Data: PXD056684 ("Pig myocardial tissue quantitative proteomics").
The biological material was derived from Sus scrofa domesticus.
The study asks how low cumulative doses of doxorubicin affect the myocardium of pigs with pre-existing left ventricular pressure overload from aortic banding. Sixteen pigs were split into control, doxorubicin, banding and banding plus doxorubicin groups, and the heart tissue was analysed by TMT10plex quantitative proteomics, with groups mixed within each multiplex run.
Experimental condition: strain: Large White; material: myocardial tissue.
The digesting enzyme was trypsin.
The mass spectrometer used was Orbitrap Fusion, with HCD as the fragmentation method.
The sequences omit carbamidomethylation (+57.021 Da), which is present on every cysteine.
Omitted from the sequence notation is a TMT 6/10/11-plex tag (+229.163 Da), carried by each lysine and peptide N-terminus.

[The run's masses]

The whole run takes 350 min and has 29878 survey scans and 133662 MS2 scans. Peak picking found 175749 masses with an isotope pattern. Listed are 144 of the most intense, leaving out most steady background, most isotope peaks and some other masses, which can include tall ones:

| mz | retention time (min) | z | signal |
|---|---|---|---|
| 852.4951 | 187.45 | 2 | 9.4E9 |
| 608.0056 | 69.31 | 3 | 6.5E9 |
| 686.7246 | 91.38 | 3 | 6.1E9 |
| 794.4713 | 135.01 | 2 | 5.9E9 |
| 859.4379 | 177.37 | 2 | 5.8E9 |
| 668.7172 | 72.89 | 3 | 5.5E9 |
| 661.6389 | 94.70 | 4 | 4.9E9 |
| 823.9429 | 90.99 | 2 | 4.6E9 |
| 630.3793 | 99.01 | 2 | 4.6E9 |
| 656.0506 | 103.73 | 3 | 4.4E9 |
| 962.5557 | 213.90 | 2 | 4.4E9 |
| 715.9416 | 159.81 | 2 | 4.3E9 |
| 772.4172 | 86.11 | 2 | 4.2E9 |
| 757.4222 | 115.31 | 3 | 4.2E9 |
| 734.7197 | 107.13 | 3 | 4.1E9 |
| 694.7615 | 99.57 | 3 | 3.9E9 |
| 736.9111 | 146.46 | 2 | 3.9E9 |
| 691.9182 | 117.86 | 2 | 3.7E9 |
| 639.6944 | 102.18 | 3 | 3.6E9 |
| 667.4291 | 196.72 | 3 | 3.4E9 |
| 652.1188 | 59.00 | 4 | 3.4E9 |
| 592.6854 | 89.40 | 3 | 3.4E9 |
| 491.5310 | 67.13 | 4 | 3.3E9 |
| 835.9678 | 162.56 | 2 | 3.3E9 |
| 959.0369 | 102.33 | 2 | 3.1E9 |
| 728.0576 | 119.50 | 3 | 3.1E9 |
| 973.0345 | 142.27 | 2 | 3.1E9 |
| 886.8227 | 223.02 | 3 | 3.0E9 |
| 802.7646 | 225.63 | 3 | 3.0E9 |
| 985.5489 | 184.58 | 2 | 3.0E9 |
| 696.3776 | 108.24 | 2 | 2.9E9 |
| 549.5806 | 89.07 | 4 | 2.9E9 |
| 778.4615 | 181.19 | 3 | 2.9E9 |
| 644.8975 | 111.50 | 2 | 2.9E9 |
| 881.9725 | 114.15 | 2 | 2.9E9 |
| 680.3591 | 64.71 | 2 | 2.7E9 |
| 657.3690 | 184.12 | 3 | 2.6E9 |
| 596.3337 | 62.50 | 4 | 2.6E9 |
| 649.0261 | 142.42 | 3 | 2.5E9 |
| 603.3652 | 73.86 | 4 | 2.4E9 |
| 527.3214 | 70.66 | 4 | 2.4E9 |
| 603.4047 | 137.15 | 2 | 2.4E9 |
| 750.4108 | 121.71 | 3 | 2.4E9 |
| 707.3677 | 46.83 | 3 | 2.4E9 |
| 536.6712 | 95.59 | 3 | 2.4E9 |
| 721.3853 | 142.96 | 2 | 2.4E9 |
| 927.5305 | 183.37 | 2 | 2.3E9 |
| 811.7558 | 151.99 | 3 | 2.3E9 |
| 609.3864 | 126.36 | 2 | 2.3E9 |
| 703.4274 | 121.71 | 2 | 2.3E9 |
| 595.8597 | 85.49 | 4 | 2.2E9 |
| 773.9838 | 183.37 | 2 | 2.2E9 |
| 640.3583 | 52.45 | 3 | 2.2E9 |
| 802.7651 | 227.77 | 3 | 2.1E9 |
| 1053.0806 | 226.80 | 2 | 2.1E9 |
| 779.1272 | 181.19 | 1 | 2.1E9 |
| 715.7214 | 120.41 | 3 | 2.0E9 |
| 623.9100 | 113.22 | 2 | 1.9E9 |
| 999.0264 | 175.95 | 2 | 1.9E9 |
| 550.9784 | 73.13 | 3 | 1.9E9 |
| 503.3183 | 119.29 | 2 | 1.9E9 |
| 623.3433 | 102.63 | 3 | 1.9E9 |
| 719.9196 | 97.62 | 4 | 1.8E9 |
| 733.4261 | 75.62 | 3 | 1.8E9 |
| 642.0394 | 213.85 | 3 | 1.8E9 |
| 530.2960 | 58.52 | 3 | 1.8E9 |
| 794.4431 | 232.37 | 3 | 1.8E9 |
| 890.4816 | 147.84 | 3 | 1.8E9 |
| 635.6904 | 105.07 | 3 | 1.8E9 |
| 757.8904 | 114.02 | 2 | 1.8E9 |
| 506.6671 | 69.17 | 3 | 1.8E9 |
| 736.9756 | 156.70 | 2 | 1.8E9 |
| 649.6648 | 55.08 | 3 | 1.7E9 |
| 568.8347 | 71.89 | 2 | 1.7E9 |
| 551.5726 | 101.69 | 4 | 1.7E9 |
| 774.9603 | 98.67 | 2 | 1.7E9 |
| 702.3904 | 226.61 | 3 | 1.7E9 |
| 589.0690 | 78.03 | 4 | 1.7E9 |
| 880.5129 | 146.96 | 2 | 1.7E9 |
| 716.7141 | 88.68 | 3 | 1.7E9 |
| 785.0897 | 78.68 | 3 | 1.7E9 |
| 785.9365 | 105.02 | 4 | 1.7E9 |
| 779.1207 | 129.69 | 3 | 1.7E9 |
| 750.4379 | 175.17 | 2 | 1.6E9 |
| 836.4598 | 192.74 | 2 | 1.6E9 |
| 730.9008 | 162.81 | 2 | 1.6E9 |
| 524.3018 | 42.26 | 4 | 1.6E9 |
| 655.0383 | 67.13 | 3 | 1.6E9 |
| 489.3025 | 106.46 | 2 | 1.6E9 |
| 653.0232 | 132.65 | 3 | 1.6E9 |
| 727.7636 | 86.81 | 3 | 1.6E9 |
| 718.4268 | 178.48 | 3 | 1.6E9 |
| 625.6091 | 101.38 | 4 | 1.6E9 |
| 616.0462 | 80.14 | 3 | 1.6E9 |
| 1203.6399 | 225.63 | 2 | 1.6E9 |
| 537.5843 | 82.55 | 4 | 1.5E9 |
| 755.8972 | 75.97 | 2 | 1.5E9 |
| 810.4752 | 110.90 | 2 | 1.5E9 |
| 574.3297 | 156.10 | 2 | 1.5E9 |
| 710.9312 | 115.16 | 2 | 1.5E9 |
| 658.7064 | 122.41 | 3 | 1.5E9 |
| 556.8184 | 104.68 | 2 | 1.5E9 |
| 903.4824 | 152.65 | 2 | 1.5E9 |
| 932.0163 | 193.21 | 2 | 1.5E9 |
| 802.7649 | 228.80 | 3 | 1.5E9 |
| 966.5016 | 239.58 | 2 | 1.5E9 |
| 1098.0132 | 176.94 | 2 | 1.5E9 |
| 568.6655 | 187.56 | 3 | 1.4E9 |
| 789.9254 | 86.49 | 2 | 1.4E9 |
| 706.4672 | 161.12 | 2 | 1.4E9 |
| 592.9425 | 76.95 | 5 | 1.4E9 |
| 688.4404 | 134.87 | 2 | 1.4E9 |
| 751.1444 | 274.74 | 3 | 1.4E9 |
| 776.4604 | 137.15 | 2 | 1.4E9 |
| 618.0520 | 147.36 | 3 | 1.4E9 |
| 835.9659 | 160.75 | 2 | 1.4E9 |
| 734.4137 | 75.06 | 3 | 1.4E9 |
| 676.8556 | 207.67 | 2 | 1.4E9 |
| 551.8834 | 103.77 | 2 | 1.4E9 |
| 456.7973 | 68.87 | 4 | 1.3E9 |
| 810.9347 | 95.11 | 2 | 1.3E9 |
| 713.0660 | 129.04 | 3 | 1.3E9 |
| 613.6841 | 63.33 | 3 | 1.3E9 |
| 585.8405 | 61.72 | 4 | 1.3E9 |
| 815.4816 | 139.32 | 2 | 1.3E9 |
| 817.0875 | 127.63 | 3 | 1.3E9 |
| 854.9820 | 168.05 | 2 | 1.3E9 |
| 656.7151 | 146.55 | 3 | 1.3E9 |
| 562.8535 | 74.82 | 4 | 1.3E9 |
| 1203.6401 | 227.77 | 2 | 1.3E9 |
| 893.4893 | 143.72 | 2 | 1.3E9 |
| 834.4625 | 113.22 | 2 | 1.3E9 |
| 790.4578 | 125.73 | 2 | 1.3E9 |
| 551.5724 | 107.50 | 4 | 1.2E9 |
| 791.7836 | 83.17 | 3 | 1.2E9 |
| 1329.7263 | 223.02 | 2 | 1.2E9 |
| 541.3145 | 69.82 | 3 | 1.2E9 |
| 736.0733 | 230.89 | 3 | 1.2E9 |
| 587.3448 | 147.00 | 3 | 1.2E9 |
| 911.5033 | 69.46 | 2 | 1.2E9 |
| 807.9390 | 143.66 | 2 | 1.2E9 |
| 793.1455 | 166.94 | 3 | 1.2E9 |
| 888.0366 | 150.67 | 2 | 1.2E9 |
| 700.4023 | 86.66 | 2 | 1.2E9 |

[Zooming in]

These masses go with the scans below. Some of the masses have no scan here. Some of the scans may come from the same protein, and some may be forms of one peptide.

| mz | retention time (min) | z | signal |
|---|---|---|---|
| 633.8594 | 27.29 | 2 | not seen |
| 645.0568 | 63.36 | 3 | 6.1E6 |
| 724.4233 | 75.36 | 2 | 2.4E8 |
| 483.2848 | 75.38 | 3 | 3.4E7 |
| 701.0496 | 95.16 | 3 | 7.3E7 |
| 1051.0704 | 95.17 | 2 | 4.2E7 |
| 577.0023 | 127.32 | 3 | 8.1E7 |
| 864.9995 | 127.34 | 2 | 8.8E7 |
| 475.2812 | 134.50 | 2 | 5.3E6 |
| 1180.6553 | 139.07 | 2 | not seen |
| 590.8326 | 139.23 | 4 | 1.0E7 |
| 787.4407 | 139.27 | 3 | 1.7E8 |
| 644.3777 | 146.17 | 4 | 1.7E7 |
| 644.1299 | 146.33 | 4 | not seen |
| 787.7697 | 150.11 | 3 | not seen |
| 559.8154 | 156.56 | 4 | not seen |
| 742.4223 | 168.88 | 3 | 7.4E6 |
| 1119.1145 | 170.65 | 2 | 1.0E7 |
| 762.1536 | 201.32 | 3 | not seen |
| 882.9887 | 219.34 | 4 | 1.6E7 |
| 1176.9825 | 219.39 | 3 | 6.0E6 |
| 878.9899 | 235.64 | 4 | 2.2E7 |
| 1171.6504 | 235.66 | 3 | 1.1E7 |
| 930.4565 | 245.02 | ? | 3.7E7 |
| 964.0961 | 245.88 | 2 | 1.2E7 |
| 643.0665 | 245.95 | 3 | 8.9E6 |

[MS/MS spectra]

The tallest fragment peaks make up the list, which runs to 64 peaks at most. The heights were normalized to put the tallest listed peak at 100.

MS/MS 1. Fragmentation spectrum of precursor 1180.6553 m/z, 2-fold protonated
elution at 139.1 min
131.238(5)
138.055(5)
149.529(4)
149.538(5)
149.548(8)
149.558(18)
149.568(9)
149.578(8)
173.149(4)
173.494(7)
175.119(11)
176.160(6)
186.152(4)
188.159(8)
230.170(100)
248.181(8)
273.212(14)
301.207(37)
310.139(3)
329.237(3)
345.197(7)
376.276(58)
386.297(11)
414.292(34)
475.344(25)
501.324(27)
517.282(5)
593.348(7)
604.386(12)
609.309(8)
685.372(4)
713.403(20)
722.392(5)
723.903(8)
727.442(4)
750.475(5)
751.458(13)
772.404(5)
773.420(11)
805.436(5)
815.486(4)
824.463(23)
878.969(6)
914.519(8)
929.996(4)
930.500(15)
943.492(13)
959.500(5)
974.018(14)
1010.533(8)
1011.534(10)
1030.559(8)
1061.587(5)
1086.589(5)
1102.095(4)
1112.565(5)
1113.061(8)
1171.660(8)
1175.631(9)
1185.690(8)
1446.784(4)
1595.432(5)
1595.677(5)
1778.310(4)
Peptide call: AISPDKDNFYFEVK
P(correct): 0.99
Source protein: NAD(P) transhydrogenase, mitochondrial (NNT, A0A8D0XT88)
Fragment assignments: y1+ +K 376.28 | y2+ +V 475.34 | y3+ +E 604.39 | y4+ +F 751.46 | y5+ +Y 914.52 | y6+ +F 1061.59 | y7+ +N 1175.63 | y9++ +KD 824.46 | y11++ +PD 930.50 | y12++ +S 974.02 | y13++ +I 1030.56 | b1+ +A 301.21 | b2+ +I 414.29 | b3+ +S 501.32 | b5+ +PD 713.40 | b7+ +KD 1185.69 | b7++ 593.35 | b9++ +NF 723.90 | b10++ +Y 805.44 | b11++ +F 878.97 | b12++ +E 943.49 | a1+ 273.21 | a2+ 386.30 | p-H2O++ 1171.66 | internal PDKD 685.37 | whole tag 230.17

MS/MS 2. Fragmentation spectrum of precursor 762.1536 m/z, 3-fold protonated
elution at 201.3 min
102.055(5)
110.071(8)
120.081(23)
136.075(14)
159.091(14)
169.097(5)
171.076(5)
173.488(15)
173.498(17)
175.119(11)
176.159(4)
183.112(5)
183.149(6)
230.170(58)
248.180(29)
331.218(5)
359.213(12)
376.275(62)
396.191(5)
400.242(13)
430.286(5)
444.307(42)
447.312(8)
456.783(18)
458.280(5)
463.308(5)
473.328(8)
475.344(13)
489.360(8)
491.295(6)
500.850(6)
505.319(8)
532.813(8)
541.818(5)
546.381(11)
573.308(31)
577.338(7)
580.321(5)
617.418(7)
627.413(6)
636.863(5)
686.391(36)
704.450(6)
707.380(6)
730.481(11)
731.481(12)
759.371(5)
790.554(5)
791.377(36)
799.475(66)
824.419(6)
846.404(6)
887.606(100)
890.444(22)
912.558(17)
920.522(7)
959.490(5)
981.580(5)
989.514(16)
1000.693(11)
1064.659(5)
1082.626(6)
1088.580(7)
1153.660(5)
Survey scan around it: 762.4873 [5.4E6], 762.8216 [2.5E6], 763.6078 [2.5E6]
Peptide call: EVDILISTALIPGKK
P(correct): 0.99
Source protein: NAD(P) transhydrogenase, mitochondrial (NNT, A0A8D0XT88)
Fragment assignments: y1+ +K 376.28 | y3+ +GK 790.55 | y4+ +P 887.61 | y4++ 444.31 | y5+ +I 1000.69 | y5++ 500.85 | b1+ +E 359.21 | b2+ +V 458.28 | b3+ +D 573.31 | b4+ +I 686.39 | b5+ +L 799.48 | b6+ +I 912.56 | b7-H2O+ 981.58 | b8-H2O+ 1082.63 | b9-H2O+ 1153.66 | a1+ 331.22 | a2+ 430.29 | Imm-E 102.06 | whole tag 230.17

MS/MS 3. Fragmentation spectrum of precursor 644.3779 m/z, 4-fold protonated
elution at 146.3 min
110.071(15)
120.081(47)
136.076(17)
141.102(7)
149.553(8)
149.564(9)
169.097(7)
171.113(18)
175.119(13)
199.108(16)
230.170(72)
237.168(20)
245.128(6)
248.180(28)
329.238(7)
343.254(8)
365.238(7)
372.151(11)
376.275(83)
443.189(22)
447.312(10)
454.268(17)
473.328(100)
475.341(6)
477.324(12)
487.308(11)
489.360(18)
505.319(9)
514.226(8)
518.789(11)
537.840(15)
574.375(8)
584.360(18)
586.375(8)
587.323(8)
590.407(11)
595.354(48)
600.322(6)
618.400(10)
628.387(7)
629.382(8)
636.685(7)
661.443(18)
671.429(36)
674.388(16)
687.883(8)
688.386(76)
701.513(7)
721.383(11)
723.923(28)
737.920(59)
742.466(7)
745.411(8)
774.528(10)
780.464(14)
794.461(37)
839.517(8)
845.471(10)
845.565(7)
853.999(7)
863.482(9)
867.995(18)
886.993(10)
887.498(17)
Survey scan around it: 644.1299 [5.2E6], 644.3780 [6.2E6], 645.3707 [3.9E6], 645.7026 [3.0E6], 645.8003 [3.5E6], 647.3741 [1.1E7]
Peptide call: GTVVMKDGEVIFPAPTPK via the M+1 peak
P(correct): 0.99
Source protein: NAD(P) transhydrogenase, mitochondrial (NNT, A0A8D0XT88)
Fragment assignments: y1+ +K 376.28 | y2+ +P 473.33 | y2++ 237.17 | y3+ +T 574.38 | y4+ +P 671.43 | y5+ +A 742.47 | y6+ +P 839.52 | b3+ +GTV 487.31 | b4+ +V 586.38 | b6++ +MK 537.84 | b7++ +D 595.35 | b9++ +GE 688.39 | b10++ +V 737.92 | b11++ +I 794.46 | b12++ +F 868.00 | internal PA-CO 141.10 | internal PA 169.10 | internal PT-CO 171.11 | internal PT 199.11 | internal FP 245.13 | Imm-F 120.08 | whole tag 230.17

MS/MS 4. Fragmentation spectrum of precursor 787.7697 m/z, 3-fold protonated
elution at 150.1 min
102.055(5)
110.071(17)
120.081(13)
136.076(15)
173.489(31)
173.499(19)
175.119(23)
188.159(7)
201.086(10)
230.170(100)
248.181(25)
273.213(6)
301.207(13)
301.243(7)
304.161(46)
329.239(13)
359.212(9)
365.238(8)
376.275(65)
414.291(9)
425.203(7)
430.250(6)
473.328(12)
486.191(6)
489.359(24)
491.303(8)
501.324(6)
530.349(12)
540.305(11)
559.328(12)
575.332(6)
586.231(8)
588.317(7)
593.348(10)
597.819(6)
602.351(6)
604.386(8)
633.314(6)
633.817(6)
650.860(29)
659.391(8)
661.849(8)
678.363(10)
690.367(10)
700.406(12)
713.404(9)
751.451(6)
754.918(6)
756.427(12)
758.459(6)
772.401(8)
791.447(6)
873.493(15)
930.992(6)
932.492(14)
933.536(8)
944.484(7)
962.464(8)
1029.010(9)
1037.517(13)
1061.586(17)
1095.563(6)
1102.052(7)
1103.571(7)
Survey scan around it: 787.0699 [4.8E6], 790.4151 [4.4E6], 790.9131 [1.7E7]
Relative to scan 1, this peptide measures about 0.99 Da heavier. The peaks in common include that scan's b2+, b3+, b5+, b7++, y1+, y3+, y4+ and y6+. Shifted by that mass, divided by the ion's charge: that scan's y11++ to 930.99.
Peptide call: AISPDKDN[Deamidated]FYFEVK
P(correct): 0.99
Source protein: NAD(P) transhydrogenase, mitochondrial (NNT, A0A8D0XT88)
Fragment assignments: y1+ +K 376.28 | y3+ +EV 604.39 | y4+ +F 751.45 | y6+ +FY 1061.59 | y11++ 930.99 | b1+ +A 301.21 | b2+ +I 414.29 | b3+ +S 501.32 | b5+ +PD 713.40 | b7++ +KD 593.35 | b8++ +N[Deamidated] 650.86 | a1+ 273.21 | a3+ 473.33 | internal DKD 588.32 | Imm-E 102.06 | Imm-F 120.08 | Imm-Y 136.08 | whole tag 230.17

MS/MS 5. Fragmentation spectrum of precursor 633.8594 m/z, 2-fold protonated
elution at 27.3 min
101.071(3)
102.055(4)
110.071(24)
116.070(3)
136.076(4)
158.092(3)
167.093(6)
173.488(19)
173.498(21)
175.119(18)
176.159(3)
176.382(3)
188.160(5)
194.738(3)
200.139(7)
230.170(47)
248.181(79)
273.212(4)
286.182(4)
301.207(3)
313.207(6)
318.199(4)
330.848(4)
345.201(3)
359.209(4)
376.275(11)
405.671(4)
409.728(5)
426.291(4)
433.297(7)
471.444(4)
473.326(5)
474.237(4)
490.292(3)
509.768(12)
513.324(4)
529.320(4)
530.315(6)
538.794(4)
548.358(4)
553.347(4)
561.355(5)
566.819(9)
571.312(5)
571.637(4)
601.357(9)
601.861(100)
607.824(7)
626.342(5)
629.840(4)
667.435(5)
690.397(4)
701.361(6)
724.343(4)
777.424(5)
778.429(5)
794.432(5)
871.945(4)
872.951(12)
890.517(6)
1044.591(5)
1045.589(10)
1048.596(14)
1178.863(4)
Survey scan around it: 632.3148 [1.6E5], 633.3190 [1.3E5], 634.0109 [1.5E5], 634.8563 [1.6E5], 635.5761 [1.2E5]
Peptide call: M[Oxidation]LSEQGK
P(correct): 0.90
Source protein: NAD(P) transhydrogenase, mitochondrial (NNT, A0A8D0XT88)
Fragment assignments: y1+ +K 376.28 | y2+ +G 433.30 | y3+ +Q 561.36 | y4+ +E 690.40 | y5+ +S 777.42 | y6+ +L 890.52 | b2+ +M[Oxidation]L 490.29 | b2-CH4SO+ 426.29 | b3-CH4SO+ 513.32 | p-CH4SO++ 601.86 | Imm-Q 101.07 | Imm-E 102.06 | whole tag 230.17 | y5+ isotope 778.43

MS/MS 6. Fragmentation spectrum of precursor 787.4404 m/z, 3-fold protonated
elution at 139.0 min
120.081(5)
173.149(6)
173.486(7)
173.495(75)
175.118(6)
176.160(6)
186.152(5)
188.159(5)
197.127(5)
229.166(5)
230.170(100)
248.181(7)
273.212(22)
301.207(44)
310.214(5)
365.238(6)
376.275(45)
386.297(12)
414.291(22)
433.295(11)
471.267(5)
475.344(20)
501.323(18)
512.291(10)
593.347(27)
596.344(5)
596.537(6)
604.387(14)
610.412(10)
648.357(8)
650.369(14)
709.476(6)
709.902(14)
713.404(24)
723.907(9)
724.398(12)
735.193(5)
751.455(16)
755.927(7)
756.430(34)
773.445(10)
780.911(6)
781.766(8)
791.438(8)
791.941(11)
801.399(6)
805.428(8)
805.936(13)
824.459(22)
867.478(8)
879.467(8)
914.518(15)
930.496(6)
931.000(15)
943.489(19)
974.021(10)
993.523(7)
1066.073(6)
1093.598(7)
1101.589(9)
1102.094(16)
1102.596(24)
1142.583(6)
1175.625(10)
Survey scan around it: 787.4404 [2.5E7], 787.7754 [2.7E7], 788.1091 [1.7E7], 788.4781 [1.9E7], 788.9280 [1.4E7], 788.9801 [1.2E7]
Same neutral mass as scan 1, at another charge and at about the same time. Shared peaks include scan 1's y2+, y3+, y4+, y5+, y7+, y9++, y11++ and y12++.
Peptide call: AISPDKDNFYFEVK
P(correct): 0.99
Source protein: NAD(P) transhydrogenase, mitochondrial (NNT, A0A8D0XT88)
Fragment assignments: y1+ +K 376.28 | y2+ +V 475.34 | y3+ +E 604.39 | y4+ +F 751.46 | y5+ +Y 914.52 | y7+ +NF 1175.63 | y9++ +KD 824.46 | y11++ +PD 930.50 | y12++ +S 974.02 | b1+ +A 301.21 | b2+ +I 414.29 | b3+ +S 501.32 | b5+ +PD 713.40 | b7++ +KD 593.35 | b8++ +N 650.37 | b9++ +F 723.91 | b10++ +Y 805.43 | b12++ +FE 943.49 | a1+ 273.21 | a2+ 386.30 | p-NH3+++ 781.77 | Imm-F 120.08 | whole tag 230.17 | b10++ isotope 805.94

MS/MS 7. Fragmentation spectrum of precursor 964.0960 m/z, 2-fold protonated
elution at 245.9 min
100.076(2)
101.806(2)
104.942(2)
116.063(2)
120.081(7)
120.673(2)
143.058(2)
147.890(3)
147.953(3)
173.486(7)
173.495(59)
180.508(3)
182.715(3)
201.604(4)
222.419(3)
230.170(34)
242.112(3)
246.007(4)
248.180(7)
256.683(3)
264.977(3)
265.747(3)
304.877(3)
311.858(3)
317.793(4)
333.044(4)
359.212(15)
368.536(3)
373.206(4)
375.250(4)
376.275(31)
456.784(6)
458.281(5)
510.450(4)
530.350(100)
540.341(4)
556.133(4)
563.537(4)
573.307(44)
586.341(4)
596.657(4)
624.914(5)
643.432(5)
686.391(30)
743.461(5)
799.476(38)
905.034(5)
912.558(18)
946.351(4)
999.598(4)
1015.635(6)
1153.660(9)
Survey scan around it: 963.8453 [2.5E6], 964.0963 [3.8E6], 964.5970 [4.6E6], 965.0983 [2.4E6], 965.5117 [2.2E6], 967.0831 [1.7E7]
Relative to scan 2, this peptide measures about 357.26 Da lighter. Recurring here: scan 2's b1+, b2+, b3+, b4+, b5+, b6+ and y1+. Shifted by that mass: scan 2's y4+ to 530.35 (y3+ here), y5+ to 643.43 (y4+ here).
Peptide call: EVDILISTALIPGK
P(correct): 0.99
Source protein: NAD(P) transhydrogenase, mitochondrial (NNT, A0A8D0XT88)
Fragment assignments: y1+ +K 376.28 | y3+ +PG 530.35 | y4+ +I 643.43 | y8+ 1015.64 | b1+ +E 359.21 | b2+ +V 458.28 | b3+ +D 573.31 | b4+ +I 686.39 | b5+ +L 799.48 | b6+ +I 912.56 | b7+ +S 999.60 | b9-H2O+ 1153.66 | internal ISTA 373.21 | whole tag 230.17

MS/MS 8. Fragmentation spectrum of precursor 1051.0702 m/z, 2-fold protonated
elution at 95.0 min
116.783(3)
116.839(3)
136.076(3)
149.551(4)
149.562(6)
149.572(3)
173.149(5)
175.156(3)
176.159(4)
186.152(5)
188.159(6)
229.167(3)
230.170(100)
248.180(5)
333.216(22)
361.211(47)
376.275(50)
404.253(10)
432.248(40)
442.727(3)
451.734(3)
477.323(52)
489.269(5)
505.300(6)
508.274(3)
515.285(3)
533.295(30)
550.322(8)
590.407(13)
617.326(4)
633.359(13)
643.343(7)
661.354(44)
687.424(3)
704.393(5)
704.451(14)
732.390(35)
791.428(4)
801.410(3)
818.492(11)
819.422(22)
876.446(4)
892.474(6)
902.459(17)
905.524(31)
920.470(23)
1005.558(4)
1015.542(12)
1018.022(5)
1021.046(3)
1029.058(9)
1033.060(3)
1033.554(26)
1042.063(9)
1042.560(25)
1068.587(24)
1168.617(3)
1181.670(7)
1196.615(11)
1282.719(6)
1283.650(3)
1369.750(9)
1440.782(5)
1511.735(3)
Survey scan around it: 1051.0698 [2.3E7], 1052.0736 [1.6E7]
Peptide call: MATQASTLYSNNITK
P(correct): 0.99
Source protein: NAD(P) transhydrogenase, mitochondrial (NNT, A0A8D0XT88)
Fragment assignments: y1+ +K 376.28 | y2+ +T 477.32 | y3+ +I 590.41 | y4+ +N 704.45 | y5+ +N 818.49 | y6+ +S 905.52 | y7+ +Y 1068.59 | y8+ +L 1181.67 | y9+ +T 1282.72 | y10+ +S 1369.75 | y11+ +A 1440.78 | b1+ +M 361.21 | b2+ +A 432.25 | b3+ +T 533.30 | b4+ +Q 661.35 | b5+ +A 732.39 | b6+ +S 819.42 | b7+ +T 920.47 | b8+ +L 1033.55 | b9+ +Y 1196.62 | b10+ +S 1283.65 | b12+ +NN 1511.74 | y4-NH3+ 687.42 | b3-H2O+ 515.29 | b4-H2O+ 643.34 | b6-H2O+ 801.41 | b7-H2O+ 902.46 | b8-H2O+ 1015.54 | a1+ 333.22 | a2+ 404.25 | a3+ 505.30 | a4+ 633.36 | a5+ 704.39 | a6+ 791.43 | a7+ 892.47 | a8+ 1005.56 | a9+ 1168.62 | p-H2O++ 1042.06 | p-NH3++ 1042.56 | Imm-Y 136.08 | whole tag 230.17

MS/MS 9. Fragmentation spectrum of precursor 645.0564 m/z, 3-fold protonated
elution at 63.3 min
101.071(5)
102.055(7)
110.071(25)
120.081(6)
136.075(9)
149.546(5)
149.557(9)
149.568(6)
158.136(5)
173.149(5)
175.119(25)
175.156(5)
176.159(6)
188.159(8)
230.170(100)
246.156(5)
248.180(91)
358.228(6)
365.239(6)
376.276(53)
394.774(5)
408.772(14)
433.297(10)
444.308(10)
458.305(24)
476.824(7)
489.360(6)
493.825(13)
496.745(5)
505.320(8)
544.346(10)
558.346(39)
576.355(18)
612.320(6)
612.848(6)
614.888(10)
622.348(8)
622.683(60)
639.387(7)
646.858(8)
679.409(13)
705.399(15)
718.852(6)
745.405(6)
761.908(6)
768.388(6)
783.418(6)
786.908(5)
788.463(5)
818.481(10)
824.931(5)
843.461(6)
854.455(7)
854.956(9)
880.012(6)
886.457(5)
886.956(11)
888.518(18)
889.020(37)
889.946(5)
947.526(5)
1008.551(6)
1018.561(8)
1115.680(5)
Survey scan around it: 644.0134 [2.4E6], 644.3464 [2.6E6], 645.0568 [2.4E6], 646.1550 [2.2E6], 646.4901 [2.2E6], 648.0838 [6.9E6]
Peptide call: QKTVAELEAEK
P(correct): 0.99
Source protein: NAD(P) transhydrogenase, mitochondrial (NNT, A0A8D0XT88)
Fragment assignments: y1+ +K 376.28 | y2+ +E 505.32 | y3+ +A 576.36 | y4+ +E 705.40 | y5+ +L 818.48 | y6+ +E 947.53 | y7+ +A 1018.56 | b1+ +Q 358.23 | b3++ +KT 408.77 | b4++ +V 458.31 | b5++ +A 493.83 | b6+ +E 1115.68 | b6++ 558.35 | b7++ +L 614.89 | b8++ +E 679.41 | p-NH3+++ 639.39 | Imm-Q 101.07 | Imm-E 102.06 | whole tag 230.17

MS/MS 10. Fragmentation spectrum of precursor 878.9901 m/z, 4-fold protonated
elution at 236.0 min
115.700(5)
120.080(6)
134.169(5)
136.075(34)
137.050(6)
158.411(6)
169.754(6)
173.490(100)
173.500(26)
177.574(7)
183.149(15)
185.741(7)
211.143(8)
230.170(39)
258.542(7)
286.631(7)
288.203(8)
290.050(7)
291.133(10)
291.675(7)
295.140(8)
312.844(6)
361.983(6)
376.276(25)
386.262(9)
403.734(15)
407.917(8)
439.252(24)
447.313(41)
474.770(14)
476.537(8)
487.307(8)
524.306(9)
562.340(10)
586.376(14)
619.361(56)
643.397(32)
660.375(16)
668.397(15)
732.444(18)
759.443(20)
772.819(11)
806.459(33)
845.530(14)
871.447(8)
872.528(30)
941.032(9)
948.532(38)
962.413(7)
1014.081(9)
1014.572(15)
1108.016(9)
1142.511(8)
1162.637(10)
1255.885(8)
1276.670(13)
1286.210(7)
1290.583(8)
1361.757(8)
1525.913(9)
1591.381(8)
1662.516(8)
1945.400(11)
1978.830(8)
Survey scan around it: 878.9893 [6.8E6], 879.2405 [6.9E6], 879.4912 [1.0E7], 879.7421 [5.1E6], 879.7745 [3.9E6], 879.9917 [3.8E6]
Peptide call: SLGVGYAAVDNPIFYKPNTAMLLGDAK
P(correct): 0.99
Source protein: NAD(P) transhydrogenase, mitochondrial (NNT, A0A8D0XT88)
Fragment assignments: y1+ +K 376.28 | y2+ +A 447.31 | y3+ +D 562.34 | y4+ +G 619.36 | y5+ +L 732.44 | y6+ +L 845.53 | y8++ +AM 524.31 | y14++ 1014.08 | b3+ +SLG 487.31 | b4+ +V 586.38 | b5+ +G 643.40 | b6+ +Y 806.46 | b8+ +AA 948.53 | b10+ +VD 1162.64 | b11+ +N 1276.67 | internal FYK 668.40 | Imm-F 120.08 | Imm-Y 136.08 | whole tag 230.17
Another precursor seems to contribute: ETVTVLPGASYFSSDESFAMIR (3+), giving y2+ 288.20 | b4+ 660.38 | b5+ 759.44 | b6+ 872.53 | y10+ 1142.51

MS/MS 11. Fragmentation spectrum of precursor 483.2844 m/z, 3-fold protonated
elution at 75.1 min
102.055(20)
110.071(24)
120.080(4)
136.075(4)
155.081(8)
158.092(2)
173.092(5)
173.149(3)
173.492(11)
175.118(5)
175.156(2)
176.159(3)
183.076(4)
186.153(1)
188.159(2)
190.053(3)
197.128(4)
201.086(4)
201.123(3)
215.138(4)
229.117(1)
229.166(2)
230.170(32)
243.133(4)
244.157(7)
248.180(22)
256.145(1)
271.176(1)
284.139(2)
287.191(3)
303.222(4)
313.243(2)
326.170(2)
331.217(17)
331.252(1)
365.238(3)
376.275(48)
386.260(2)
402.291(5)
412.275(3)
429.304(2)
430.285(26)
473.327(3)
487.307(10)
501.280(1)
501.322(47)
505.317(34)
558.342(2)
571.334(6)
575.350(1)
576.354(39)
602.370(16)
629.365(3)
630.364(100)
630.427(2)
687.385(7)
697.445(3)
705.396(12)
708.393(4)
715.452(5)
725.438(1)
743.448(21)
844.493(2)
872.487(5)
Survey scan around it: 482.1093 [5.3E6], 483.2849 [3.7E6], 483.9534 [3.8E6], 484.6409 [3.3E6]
Against scan 9, this peptide measures about 485.32 Da lighter. Recurring here: scan 9's y1+, y2+, y3+ and y4+. Shifted by that mass: scan 9's b6+ to 630.36 (b4+ here).
Peptide call: TVAELEAEK
P(correct): 0.99
Source protein: NAD(P) transhydrogenase, mitochondrial (NNT, A0A8D0XT88)
Fragment assignments: y1+ +K 376.28 | y2+ +E 505.32 | y3+ +A 576.35 | y4+ +E 705.40 | b1+ +T 331.22 | b2+ +V 430.29 | b3+ +A 501.32 | b4+ +E 630.36 | b5+ +L 743.45 | b6+ +E 872.49 | y2-H2O+ 487.31 | y2-H2O++ 244.16 | y3-H2O+ 558.34 | y4-H2O+ 687.39 | b2-H2O+ 412.28 | b5-H2O+ 725.44 | a1+ 303.22 | a2+ 402.29 | a3+ 473.33 | a4+ 602.37 | a5+ 715.45 | a6+ 844.49 | internal AE-CO 173.09 | internal AE-H2O 183.08 | internal AE 201.09 | internal EL-CO 215.14 | internal EL 243.13 | Imm-E 102.06 | whole tag 230.17

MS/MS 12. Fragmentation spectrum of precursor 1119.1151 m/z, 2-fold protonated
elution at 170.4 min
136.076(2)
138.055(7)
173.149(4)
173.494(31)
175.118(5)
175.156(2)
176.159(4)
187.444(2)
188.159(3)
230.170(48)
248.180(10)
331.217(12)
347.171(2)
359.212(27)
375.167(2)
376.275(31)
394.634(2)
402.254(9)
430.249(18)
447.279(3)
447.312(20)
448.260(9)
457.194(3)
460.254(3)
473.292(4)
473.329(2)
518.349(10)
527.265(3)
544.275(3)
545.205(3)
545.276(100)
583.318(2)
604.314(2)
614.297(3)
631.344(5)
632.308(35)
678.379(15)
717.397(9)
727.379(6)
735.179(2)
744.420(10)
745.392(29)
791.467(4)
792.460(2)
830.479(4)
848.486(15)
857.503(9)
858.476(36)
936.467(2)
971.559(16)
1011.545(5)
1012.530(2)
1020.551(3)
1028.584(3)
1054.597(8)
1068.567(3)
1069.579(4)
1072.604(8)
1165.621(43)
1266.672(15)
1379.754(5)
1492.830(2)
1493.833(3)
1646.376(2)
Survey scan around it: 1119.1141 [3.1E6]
Peptide call: EAN[Deamidated]SIIITPGYGLCAAK
P(correct): 0.99
Source protein: NAD(P) transhydrogenase, mitochondrial (NNT, A0A8D0XT88)
Fragment assignments: y1+ +K 376.28 | y2+ +A 447.31 | y3+ +A 518.35 | y4+ +C 678.38 | y5+ +L 791.47 | y6+ +G 848.49 | y7+ +Y 1011.55 | y8+ +G 1068.57 | y9+ +P 1165.62 | y9++ 583.32 | y10+ +T 1266.67 | y11+ +I 1379.75 | y12+ +I 1492.83 | b1+ +E 359.21 | b2+ +A 430.25 | b3+ +N[Deamidated] 545.28 | b4+ +S 632.31 | b5+ +I 745.39 | b6+ +I 858.48 | b7+ +I 971.56 | b8+ +T 1072.60 | b3-H2O+ 527.27 | b4-H2O+ 614.30 | b5-H2O+ 727.38 | b8-H2O+ 1054.60 | a1+ 331.22 | a2+ 402.25 | a4+ 604.31 | a5+ 717.40 | a6+ 830.48 | internal PGYG 375.17 | Imm-Y 136.08 | whole tag 230.17 | y12+ isotope 1493.83

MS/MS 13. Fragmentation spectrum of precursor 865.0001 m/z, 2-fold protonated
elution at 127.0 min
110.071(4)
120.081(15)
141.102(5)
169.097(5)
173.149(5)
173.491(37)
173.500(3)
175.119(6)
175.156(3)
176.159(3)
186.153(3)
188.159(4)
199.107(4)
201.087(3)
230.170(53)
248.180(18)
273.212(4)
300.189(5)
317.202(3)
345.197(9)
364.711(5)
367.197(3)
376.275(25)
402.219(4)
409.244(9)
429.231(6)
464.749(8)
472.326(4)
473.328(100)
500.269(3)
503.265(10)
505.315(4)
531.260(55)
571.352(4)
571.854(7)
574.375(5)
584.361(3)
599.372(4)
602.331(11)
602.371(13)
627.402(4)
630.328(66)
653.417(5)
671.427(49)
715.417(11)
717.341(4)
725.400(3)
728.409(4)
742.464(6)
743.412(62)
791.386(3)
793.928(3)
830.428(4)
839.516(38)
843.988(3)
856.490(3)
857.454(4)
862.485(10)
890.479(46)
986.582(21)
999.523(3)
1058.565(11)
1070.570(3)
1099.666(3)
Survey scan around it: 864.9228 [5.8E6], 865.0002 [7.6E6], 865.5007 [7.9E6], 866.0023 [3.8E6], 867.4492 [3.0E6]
Peptide call: DGEVIFPAPTPK
P(correct): 0.99
Source protein: NAD(P) transhydrogenase, mitochondrial (NNT, A0A8D0XT88)
Fragment assignments: y1+ +K 376.28 | y2+ +P 473.33 | y3+ +T 574.38 | y4+ +P 671.43 | y5+ +A 742.46 | y6+ +P 839.52 | y7+ +F 986.58 | y8+ +I 1099.67 | b1+ +D 345.20 | b2+ +G 402.22 | b3+ +E 531.26 | b4+ +V 630.33 | b5+ +I 743.41 | b6+ +F 890.48 | b8+ +PA 1058.57 | y4-H2O+ 653.42 | b5-H2O+ 725.40 | a1+ 317.20 | a3+ 503.27 | a4+ 602.33 | a5+ 715.42 | a6+ 862.49 | p-NH3++ 856.49 | internal PA-CO 141.10 | internal PA 169.10 | internal PT 199.11 | internal PAPT 367.20 | Imm-F 120.08 | whole tag 230.17

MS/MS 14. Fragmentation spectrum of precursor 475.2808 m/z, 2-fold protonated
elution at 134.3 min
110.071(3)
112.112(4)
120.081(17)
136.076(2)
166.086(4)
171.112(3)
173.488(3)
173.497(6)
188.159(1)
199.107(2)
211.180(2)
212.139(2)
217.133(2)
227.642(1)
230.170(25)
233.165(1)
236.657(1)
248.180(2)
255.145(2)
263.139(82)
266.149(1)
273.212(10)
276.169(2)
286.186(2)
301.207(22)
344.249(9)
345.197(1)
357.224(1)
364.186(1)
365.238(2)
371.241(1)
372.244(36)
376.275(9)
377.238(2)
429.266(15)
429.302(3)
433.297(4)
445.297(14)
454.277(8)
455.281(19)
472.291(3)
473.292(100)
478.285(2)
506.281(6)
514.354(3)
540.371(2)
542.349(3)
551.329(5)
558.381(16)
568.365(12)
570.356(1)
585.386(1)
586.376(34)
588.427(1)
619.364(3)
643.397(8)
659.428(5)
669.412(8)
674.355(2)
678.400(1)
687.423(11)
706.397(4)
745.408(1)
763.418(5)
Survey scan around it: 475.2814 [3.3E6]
Peptide call: AATITPF
P(correct): 0.98
Source protein: NAD(P) transhydrogenase, mitochondrial (NNT, A0A8D0XT88)
Fragment assignments: y1+ +F 166.09 | y2+ +P 263.14 | y3+ +T 364.19 | b1+ +A 301.21 | b2+ +A 372.24 | b3+ +T 473.29 | b4+ +I 586.38 | b5+ +T 687.42 | b3-H2O+ 455.28 | b4-H2O+ 568.37 | b5-H2O+ 669.41 | a1+ 273.21 | a2+ 344.25 | a3+ 445.30 | a4+ 558.38 | a5+ 659.43 | internal TP-CO 171.11 | internal TP 199.11 | Imm-F 120.08 | whole tag 230.17

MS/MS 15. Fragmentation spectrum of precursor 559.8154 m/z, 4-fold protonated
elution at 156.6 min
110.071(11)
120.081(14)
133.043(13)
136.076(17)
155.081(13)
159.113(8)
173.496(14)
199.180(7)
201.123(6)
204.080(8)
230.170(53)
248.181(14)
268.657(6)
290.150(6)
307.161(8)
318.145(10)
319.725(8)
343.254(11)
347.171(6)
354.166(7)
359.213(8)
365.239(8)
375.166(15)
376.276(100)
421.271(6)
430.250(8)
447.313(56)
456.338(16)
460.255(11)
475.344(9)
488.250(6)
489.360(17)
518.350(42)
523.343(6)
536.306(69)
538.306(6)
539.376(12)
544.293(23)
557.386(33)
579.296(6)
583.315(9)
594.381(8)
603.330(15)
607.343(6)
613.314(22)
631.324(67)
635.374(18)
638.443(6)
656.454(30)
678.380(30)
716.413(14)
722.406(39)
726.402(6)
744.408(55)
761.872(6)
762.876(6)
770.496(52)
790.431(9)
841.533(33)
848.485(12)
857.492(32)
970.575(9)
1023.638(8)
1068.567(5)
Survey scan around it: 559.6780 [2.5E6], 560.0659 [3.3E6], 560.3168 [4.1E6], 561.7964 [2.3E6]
Relative to scan 12, this peptide measures about 0.98 Da lighter. The peaks in common include scan 12's b2+, y1+, y2+, y3+, y4+, y6+, y8+ and y9++. Moved by the same mass: that scan's b3+ to 544.29, b4+ to 631.32, b5+ to 744.41, b6+ to 857.49, b7+ to 970.58.
Peptide call: EANSIIITPGYGLCAAK
P(correct): 0.99
Source protein: NAD(P) transhydrogenase, mitochondrial (NNT, A0A8D0XT88)
Fragment assignments: y1+ +K 376.28 | y2+ +A 447.31 | y3+ +A 518.35 | y4+ +C 678.38 | y6+ +GL 848.49 | y8+ +GY 1068.57 | y9++ +P 583.32 | b1+ +E 359.21 | b2+ +A 430.25 | b3+ +N 544.29 | b4+ +S 631.32 | b5+ +I 744.41 | b6+ +I 857.49 | b7+ +I 970.58 | b4-H2O+ 613.31 | b5-H2O+ 726.40 | a4+ 603.33 | a5+ 716.41 | internal PG 155.08 | internal SI 201.12 | internal PGY 318.15 | internal PGYG 375.17 | internal PGYGL 488.25 | Imm-C(cam) 133.04 | Imm-Y 136.08 | whole tag 230.17
Another precursor seems to contribute: LITVNALSVCK (3+), giving b2+ 456.34 | y2+ 536.31 | b3+ 557.39 | y3+ 635.37 | b4+ 656.45 | y4+ 722.41 | b5+ 770.50 | b6+ 841.53

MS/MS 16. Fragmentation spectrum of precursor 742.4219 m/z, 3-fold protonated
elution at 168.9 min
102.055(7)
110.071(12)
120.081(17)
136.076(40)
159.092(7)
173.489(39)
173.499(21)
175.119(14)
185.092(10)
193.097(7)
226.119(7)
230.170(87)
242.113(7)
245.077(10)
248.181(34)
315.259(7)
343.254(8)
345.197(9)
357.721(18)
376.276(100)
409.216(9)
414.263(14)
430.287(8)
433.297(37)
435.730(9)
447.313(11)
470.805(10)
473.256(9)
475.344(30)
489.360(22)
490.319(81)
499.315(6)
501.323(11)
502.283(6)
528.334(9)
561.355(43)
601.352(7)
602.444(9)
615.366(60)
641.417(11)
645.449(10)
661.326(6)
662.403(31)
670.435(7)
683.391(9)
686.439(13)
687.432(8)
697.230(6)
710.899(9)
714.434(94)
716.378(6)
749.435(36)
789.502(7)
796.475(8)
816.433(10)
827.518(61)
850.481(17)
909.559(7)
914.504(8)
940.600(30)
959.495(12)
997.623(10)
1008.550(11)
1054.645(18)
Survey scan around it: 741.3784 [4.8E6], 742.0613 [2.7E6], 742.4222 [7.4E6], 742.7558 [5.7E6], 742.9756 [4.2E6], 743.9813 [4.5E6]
Peptide call: SLANVILGGYGTTSTAGGK
P(correct): 0.99
Source protein: NAD(P) transhydrogenase, mitochondrial (NNT, A0A8D0XT88)
Fragment assignments: y1+ +K 376.28 | y2+ +G 433.30 | y3+ +G 490.32 | y4+ +A 561.36 | y5+ +T 662.40 | y6+ +S 749.44 | y7+ +T 850.48 | y9+ +GT 1008.55 | b2+ +SL 430.29 | b3+ +A 501.32 | b4+ +N 615.37 | b5+ +V 714.43 | b6+ +I 827.52 | b7+ +L 940.60 | b8+ +G 997.62 | b9+ +G 1054.65 | a5+ 686.44 | Imm-Y 136.08 | whole tag 230.17

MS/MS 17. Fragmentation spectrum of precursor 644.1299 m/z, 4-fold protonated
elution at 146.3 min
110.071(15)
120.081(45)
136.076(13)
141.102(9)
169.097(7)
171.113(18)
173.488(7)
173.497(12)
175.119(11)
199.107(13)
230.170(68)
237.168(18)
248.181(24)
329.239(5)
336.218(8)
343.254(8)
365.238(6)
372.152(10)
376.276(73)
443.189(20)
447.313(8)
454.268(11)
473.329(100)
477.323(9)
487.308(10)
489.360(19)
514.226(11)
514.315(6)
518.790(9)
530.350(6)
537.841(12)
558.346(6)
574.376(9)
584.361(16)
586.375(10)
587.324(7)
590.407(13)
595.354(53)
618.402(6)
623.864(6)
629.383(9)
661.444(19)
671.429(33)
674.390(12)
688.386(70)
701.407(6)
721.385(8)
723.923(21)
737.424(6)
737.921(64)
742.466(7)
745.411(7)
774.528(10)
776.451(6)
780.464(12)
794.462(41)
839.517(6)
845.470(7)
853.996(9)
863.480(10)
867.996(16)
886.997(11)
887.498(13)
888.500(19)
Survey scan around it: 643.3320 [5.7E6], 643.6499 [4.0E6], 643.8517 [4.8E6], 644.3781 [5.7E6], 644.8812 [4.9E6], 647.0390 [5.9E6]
Compared with scan 13, the neutral mass is about 844.50 Da heavier. Recurring here: scan 13's y1+, y2+, y3+, y4+, y5+ and y6+.
Peptide call: GTVVMKDGEVIFPAPTPK
P(correct): 0.99
Source protein: NAD(P) transhydrogenase, mitochondrial (NNT, A0A8D0XT88)
Fragment assignments: y1+ +K 376.28 | y2+ +P 473.33 | y2++ 237.17 | y3+ +T 574.38 | y4+ +P 671.43 | y4++ 336.22 | y5+ +A 742.47 | y6+ +P 839.52 | b3+ +GTV 487.31 | b4+ +V 586.38 | b6++ +MK 537.84 | b7++ +D 595.35 | b8++ +G 623.86 | b9++ +E 688.39 | b10++ +V 737.92 | b11++ +I 794.46 | b12++ +F 868.00 | internal PA-CO 141.10 | internal PA 169.10 | internal PT-CO 171.11 | internal PT 199.11 | Imm-F 120.08 | whole tag 230.17

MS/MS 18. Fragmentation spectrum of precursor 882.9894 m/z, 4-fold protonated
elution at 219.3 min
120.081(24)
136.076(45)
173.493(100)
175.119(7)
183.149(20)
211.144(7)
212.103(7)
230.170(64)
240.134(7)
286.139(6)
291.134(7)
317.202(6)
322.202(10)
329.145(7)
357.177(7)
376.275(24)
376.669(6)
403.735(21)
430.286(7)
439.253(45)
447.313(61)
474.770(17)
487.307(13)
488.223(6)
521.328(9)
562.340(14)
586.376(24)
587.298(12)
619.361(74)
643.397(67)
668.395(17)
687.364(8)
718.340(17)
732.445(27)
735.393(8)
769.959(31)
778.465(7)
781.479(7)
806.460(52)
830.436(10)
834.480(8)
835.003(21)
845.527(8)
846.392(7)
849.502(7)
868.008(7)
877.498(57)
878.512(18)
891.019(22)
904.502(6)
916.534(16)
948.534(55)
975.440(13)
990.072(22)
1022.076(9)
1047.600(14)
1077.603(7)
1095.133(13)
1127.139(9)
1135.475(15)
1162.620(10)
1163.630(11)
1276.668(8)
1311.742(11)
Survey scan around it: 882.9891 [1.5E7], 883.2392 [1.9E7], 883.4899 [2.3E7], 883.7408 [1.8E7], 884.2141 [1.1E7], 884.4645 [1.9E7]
Against scan 10, this peptide measures about 16.00 Da heavier. The peaks in common include scan 10's b10+, b11+, y1+, y2+, y3+, y4+, y5+ and y6+. Shifted by that mass, divided by the ion's charge: that scan's y14++ to 1022.08.
Peptide call: SLGVGYAAVDNPIFYKPNTAM[Oxidation]LLGDAK
P(correct): 0.99
Source protein: NAD(P) transhydrogenase, mitochondrial (NNT, A0A8D0XT88)
Fragment assignments: y1+ +K 376.28 | y2+ +A 447.31 | y3+ +D 562.34 | y4+ +G 619.36 | y5+ +L 732.45 | y6+ +L 845.53 | y14++ 1022.08 | y16++ +PI 1127.14 | b1+ +S 317.20 | b2+ +L 430.29 | b3+ +G 487.31 | b4+ +V 586.38 | b5+ +G 643.40 | b6+ +Y 806.46 | b7+ +A 877.50 | b8+ +A 948.53 | b9+ +V 1047.60 | b10+ +D 1162.62 | b11+ +N 1276.67 | b16++ 1077.60 | y11-CH4SO+ 1311.74 | y14-CH4SO++ 990.07 | y16-CH4SO++ 1095.13 | a6+ 778.47 | a7+ 849.50 | internal PI-CO 183.15 | internal PI 211.14 | internal NP 212.10 | internal AVD 286.14 | internal VDN 329.15 | internal AAVD 357.18 | internal YK 521.33 | internal FYK 668.40 | internal IFYK 781.48 | Imm-F 120.08 | Imm-Y 136.08 | whole tag 230.17 | b10+ isotope 1163.63

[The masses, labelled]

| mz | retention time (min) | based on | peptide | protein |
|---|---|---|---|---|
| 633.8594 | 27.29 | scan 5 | M[Oxidation]LSEQGK | NNT |
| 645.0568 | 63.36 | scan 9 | QKTVAELEAEK | NNT |
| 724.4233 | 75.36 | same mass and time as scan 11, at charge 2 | TVAELEAEK | NNT |
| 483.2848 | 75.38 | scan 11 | TVAELEAEK | NNT |
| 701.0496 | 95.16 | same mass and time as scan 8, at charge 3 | MATQASTLYSNNITK | NNT |
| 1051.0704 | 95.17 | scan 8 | MATQASTLYSNNITK | NNT |
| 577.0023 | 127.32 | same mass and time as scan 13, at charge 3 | DGEVIFPAPTPK | NNT |
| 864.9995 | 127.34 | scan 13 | DGEVIFPAPTPK | NNT |
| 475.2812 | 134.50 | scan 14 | AATITPF | NNT |
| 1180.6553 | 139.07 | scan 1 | AISPDKDNFYFEVK | NNT |
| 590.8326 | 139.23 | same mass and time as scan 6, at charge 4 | AISPDKDNFYFEVK | NNT |
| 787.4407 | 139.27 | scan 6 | AISPDKDNFYFEVK | NNT |
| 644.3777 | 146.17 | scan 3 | GTVVMKDGEVIFPAPTPK via the M+1 peak | NNT |
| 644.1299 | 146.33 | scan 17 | GTVVMKDGEVIFPAPTPK | NNT |
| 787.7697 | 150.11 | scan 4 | AISPDKDN[Deamidated]FYFEVK | NNT |
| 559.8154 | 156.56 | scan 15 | EANSIIITPGYGLCAAK | NNT |
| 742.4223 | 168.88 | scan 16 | SLANVILGGYGTTSTAGGK | NNT |
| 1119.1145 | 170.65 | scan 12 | EAN[Deamidated]SIIITPGYGLCAAK | NNT |
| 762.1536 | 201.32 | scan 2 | EVDILISTALIPGKK | NNT |
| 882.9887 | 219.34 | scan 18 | SLGVGYAAVDNPIFYKPNTAM[Oxidation]LLGDAK | NNT |
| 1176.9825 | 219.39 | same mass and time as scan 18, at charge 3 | SLGVGYAAVDNPIFYKPNTAM[Oxidation]LLGDAK | NNT |
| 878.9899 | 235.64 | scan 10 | SLGVGYAAVDNPIFYKPNTAMLLGDAK | NNT |
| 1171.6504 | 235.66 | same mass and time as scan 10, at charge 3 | SLGVGYAAVDNPIFYKPNTAMLLGDAK | NNT |
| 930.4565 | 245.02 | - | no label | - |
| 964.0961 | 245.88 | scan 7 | EVDILISTALIPGK | NNT |
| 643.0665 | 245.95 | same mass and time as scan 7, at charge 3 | EVDILISTALIPGK | NNT |

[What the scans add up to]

- Scans 1, 2, 3, 4, 5, 6, 7, 8, 9, 10, 11, 12, 13, 14, 15, 16, 17 and 18: 13 peptides of NAD(P) transhydrogenase, mitochondrial (NNT, A0A8D0XT88). These scans cover residues 337-351, 407-421, 425-438, 452-469, 479-496, 910-928, 950-966, 977-983 and 1071-1097 of its 1113 residues.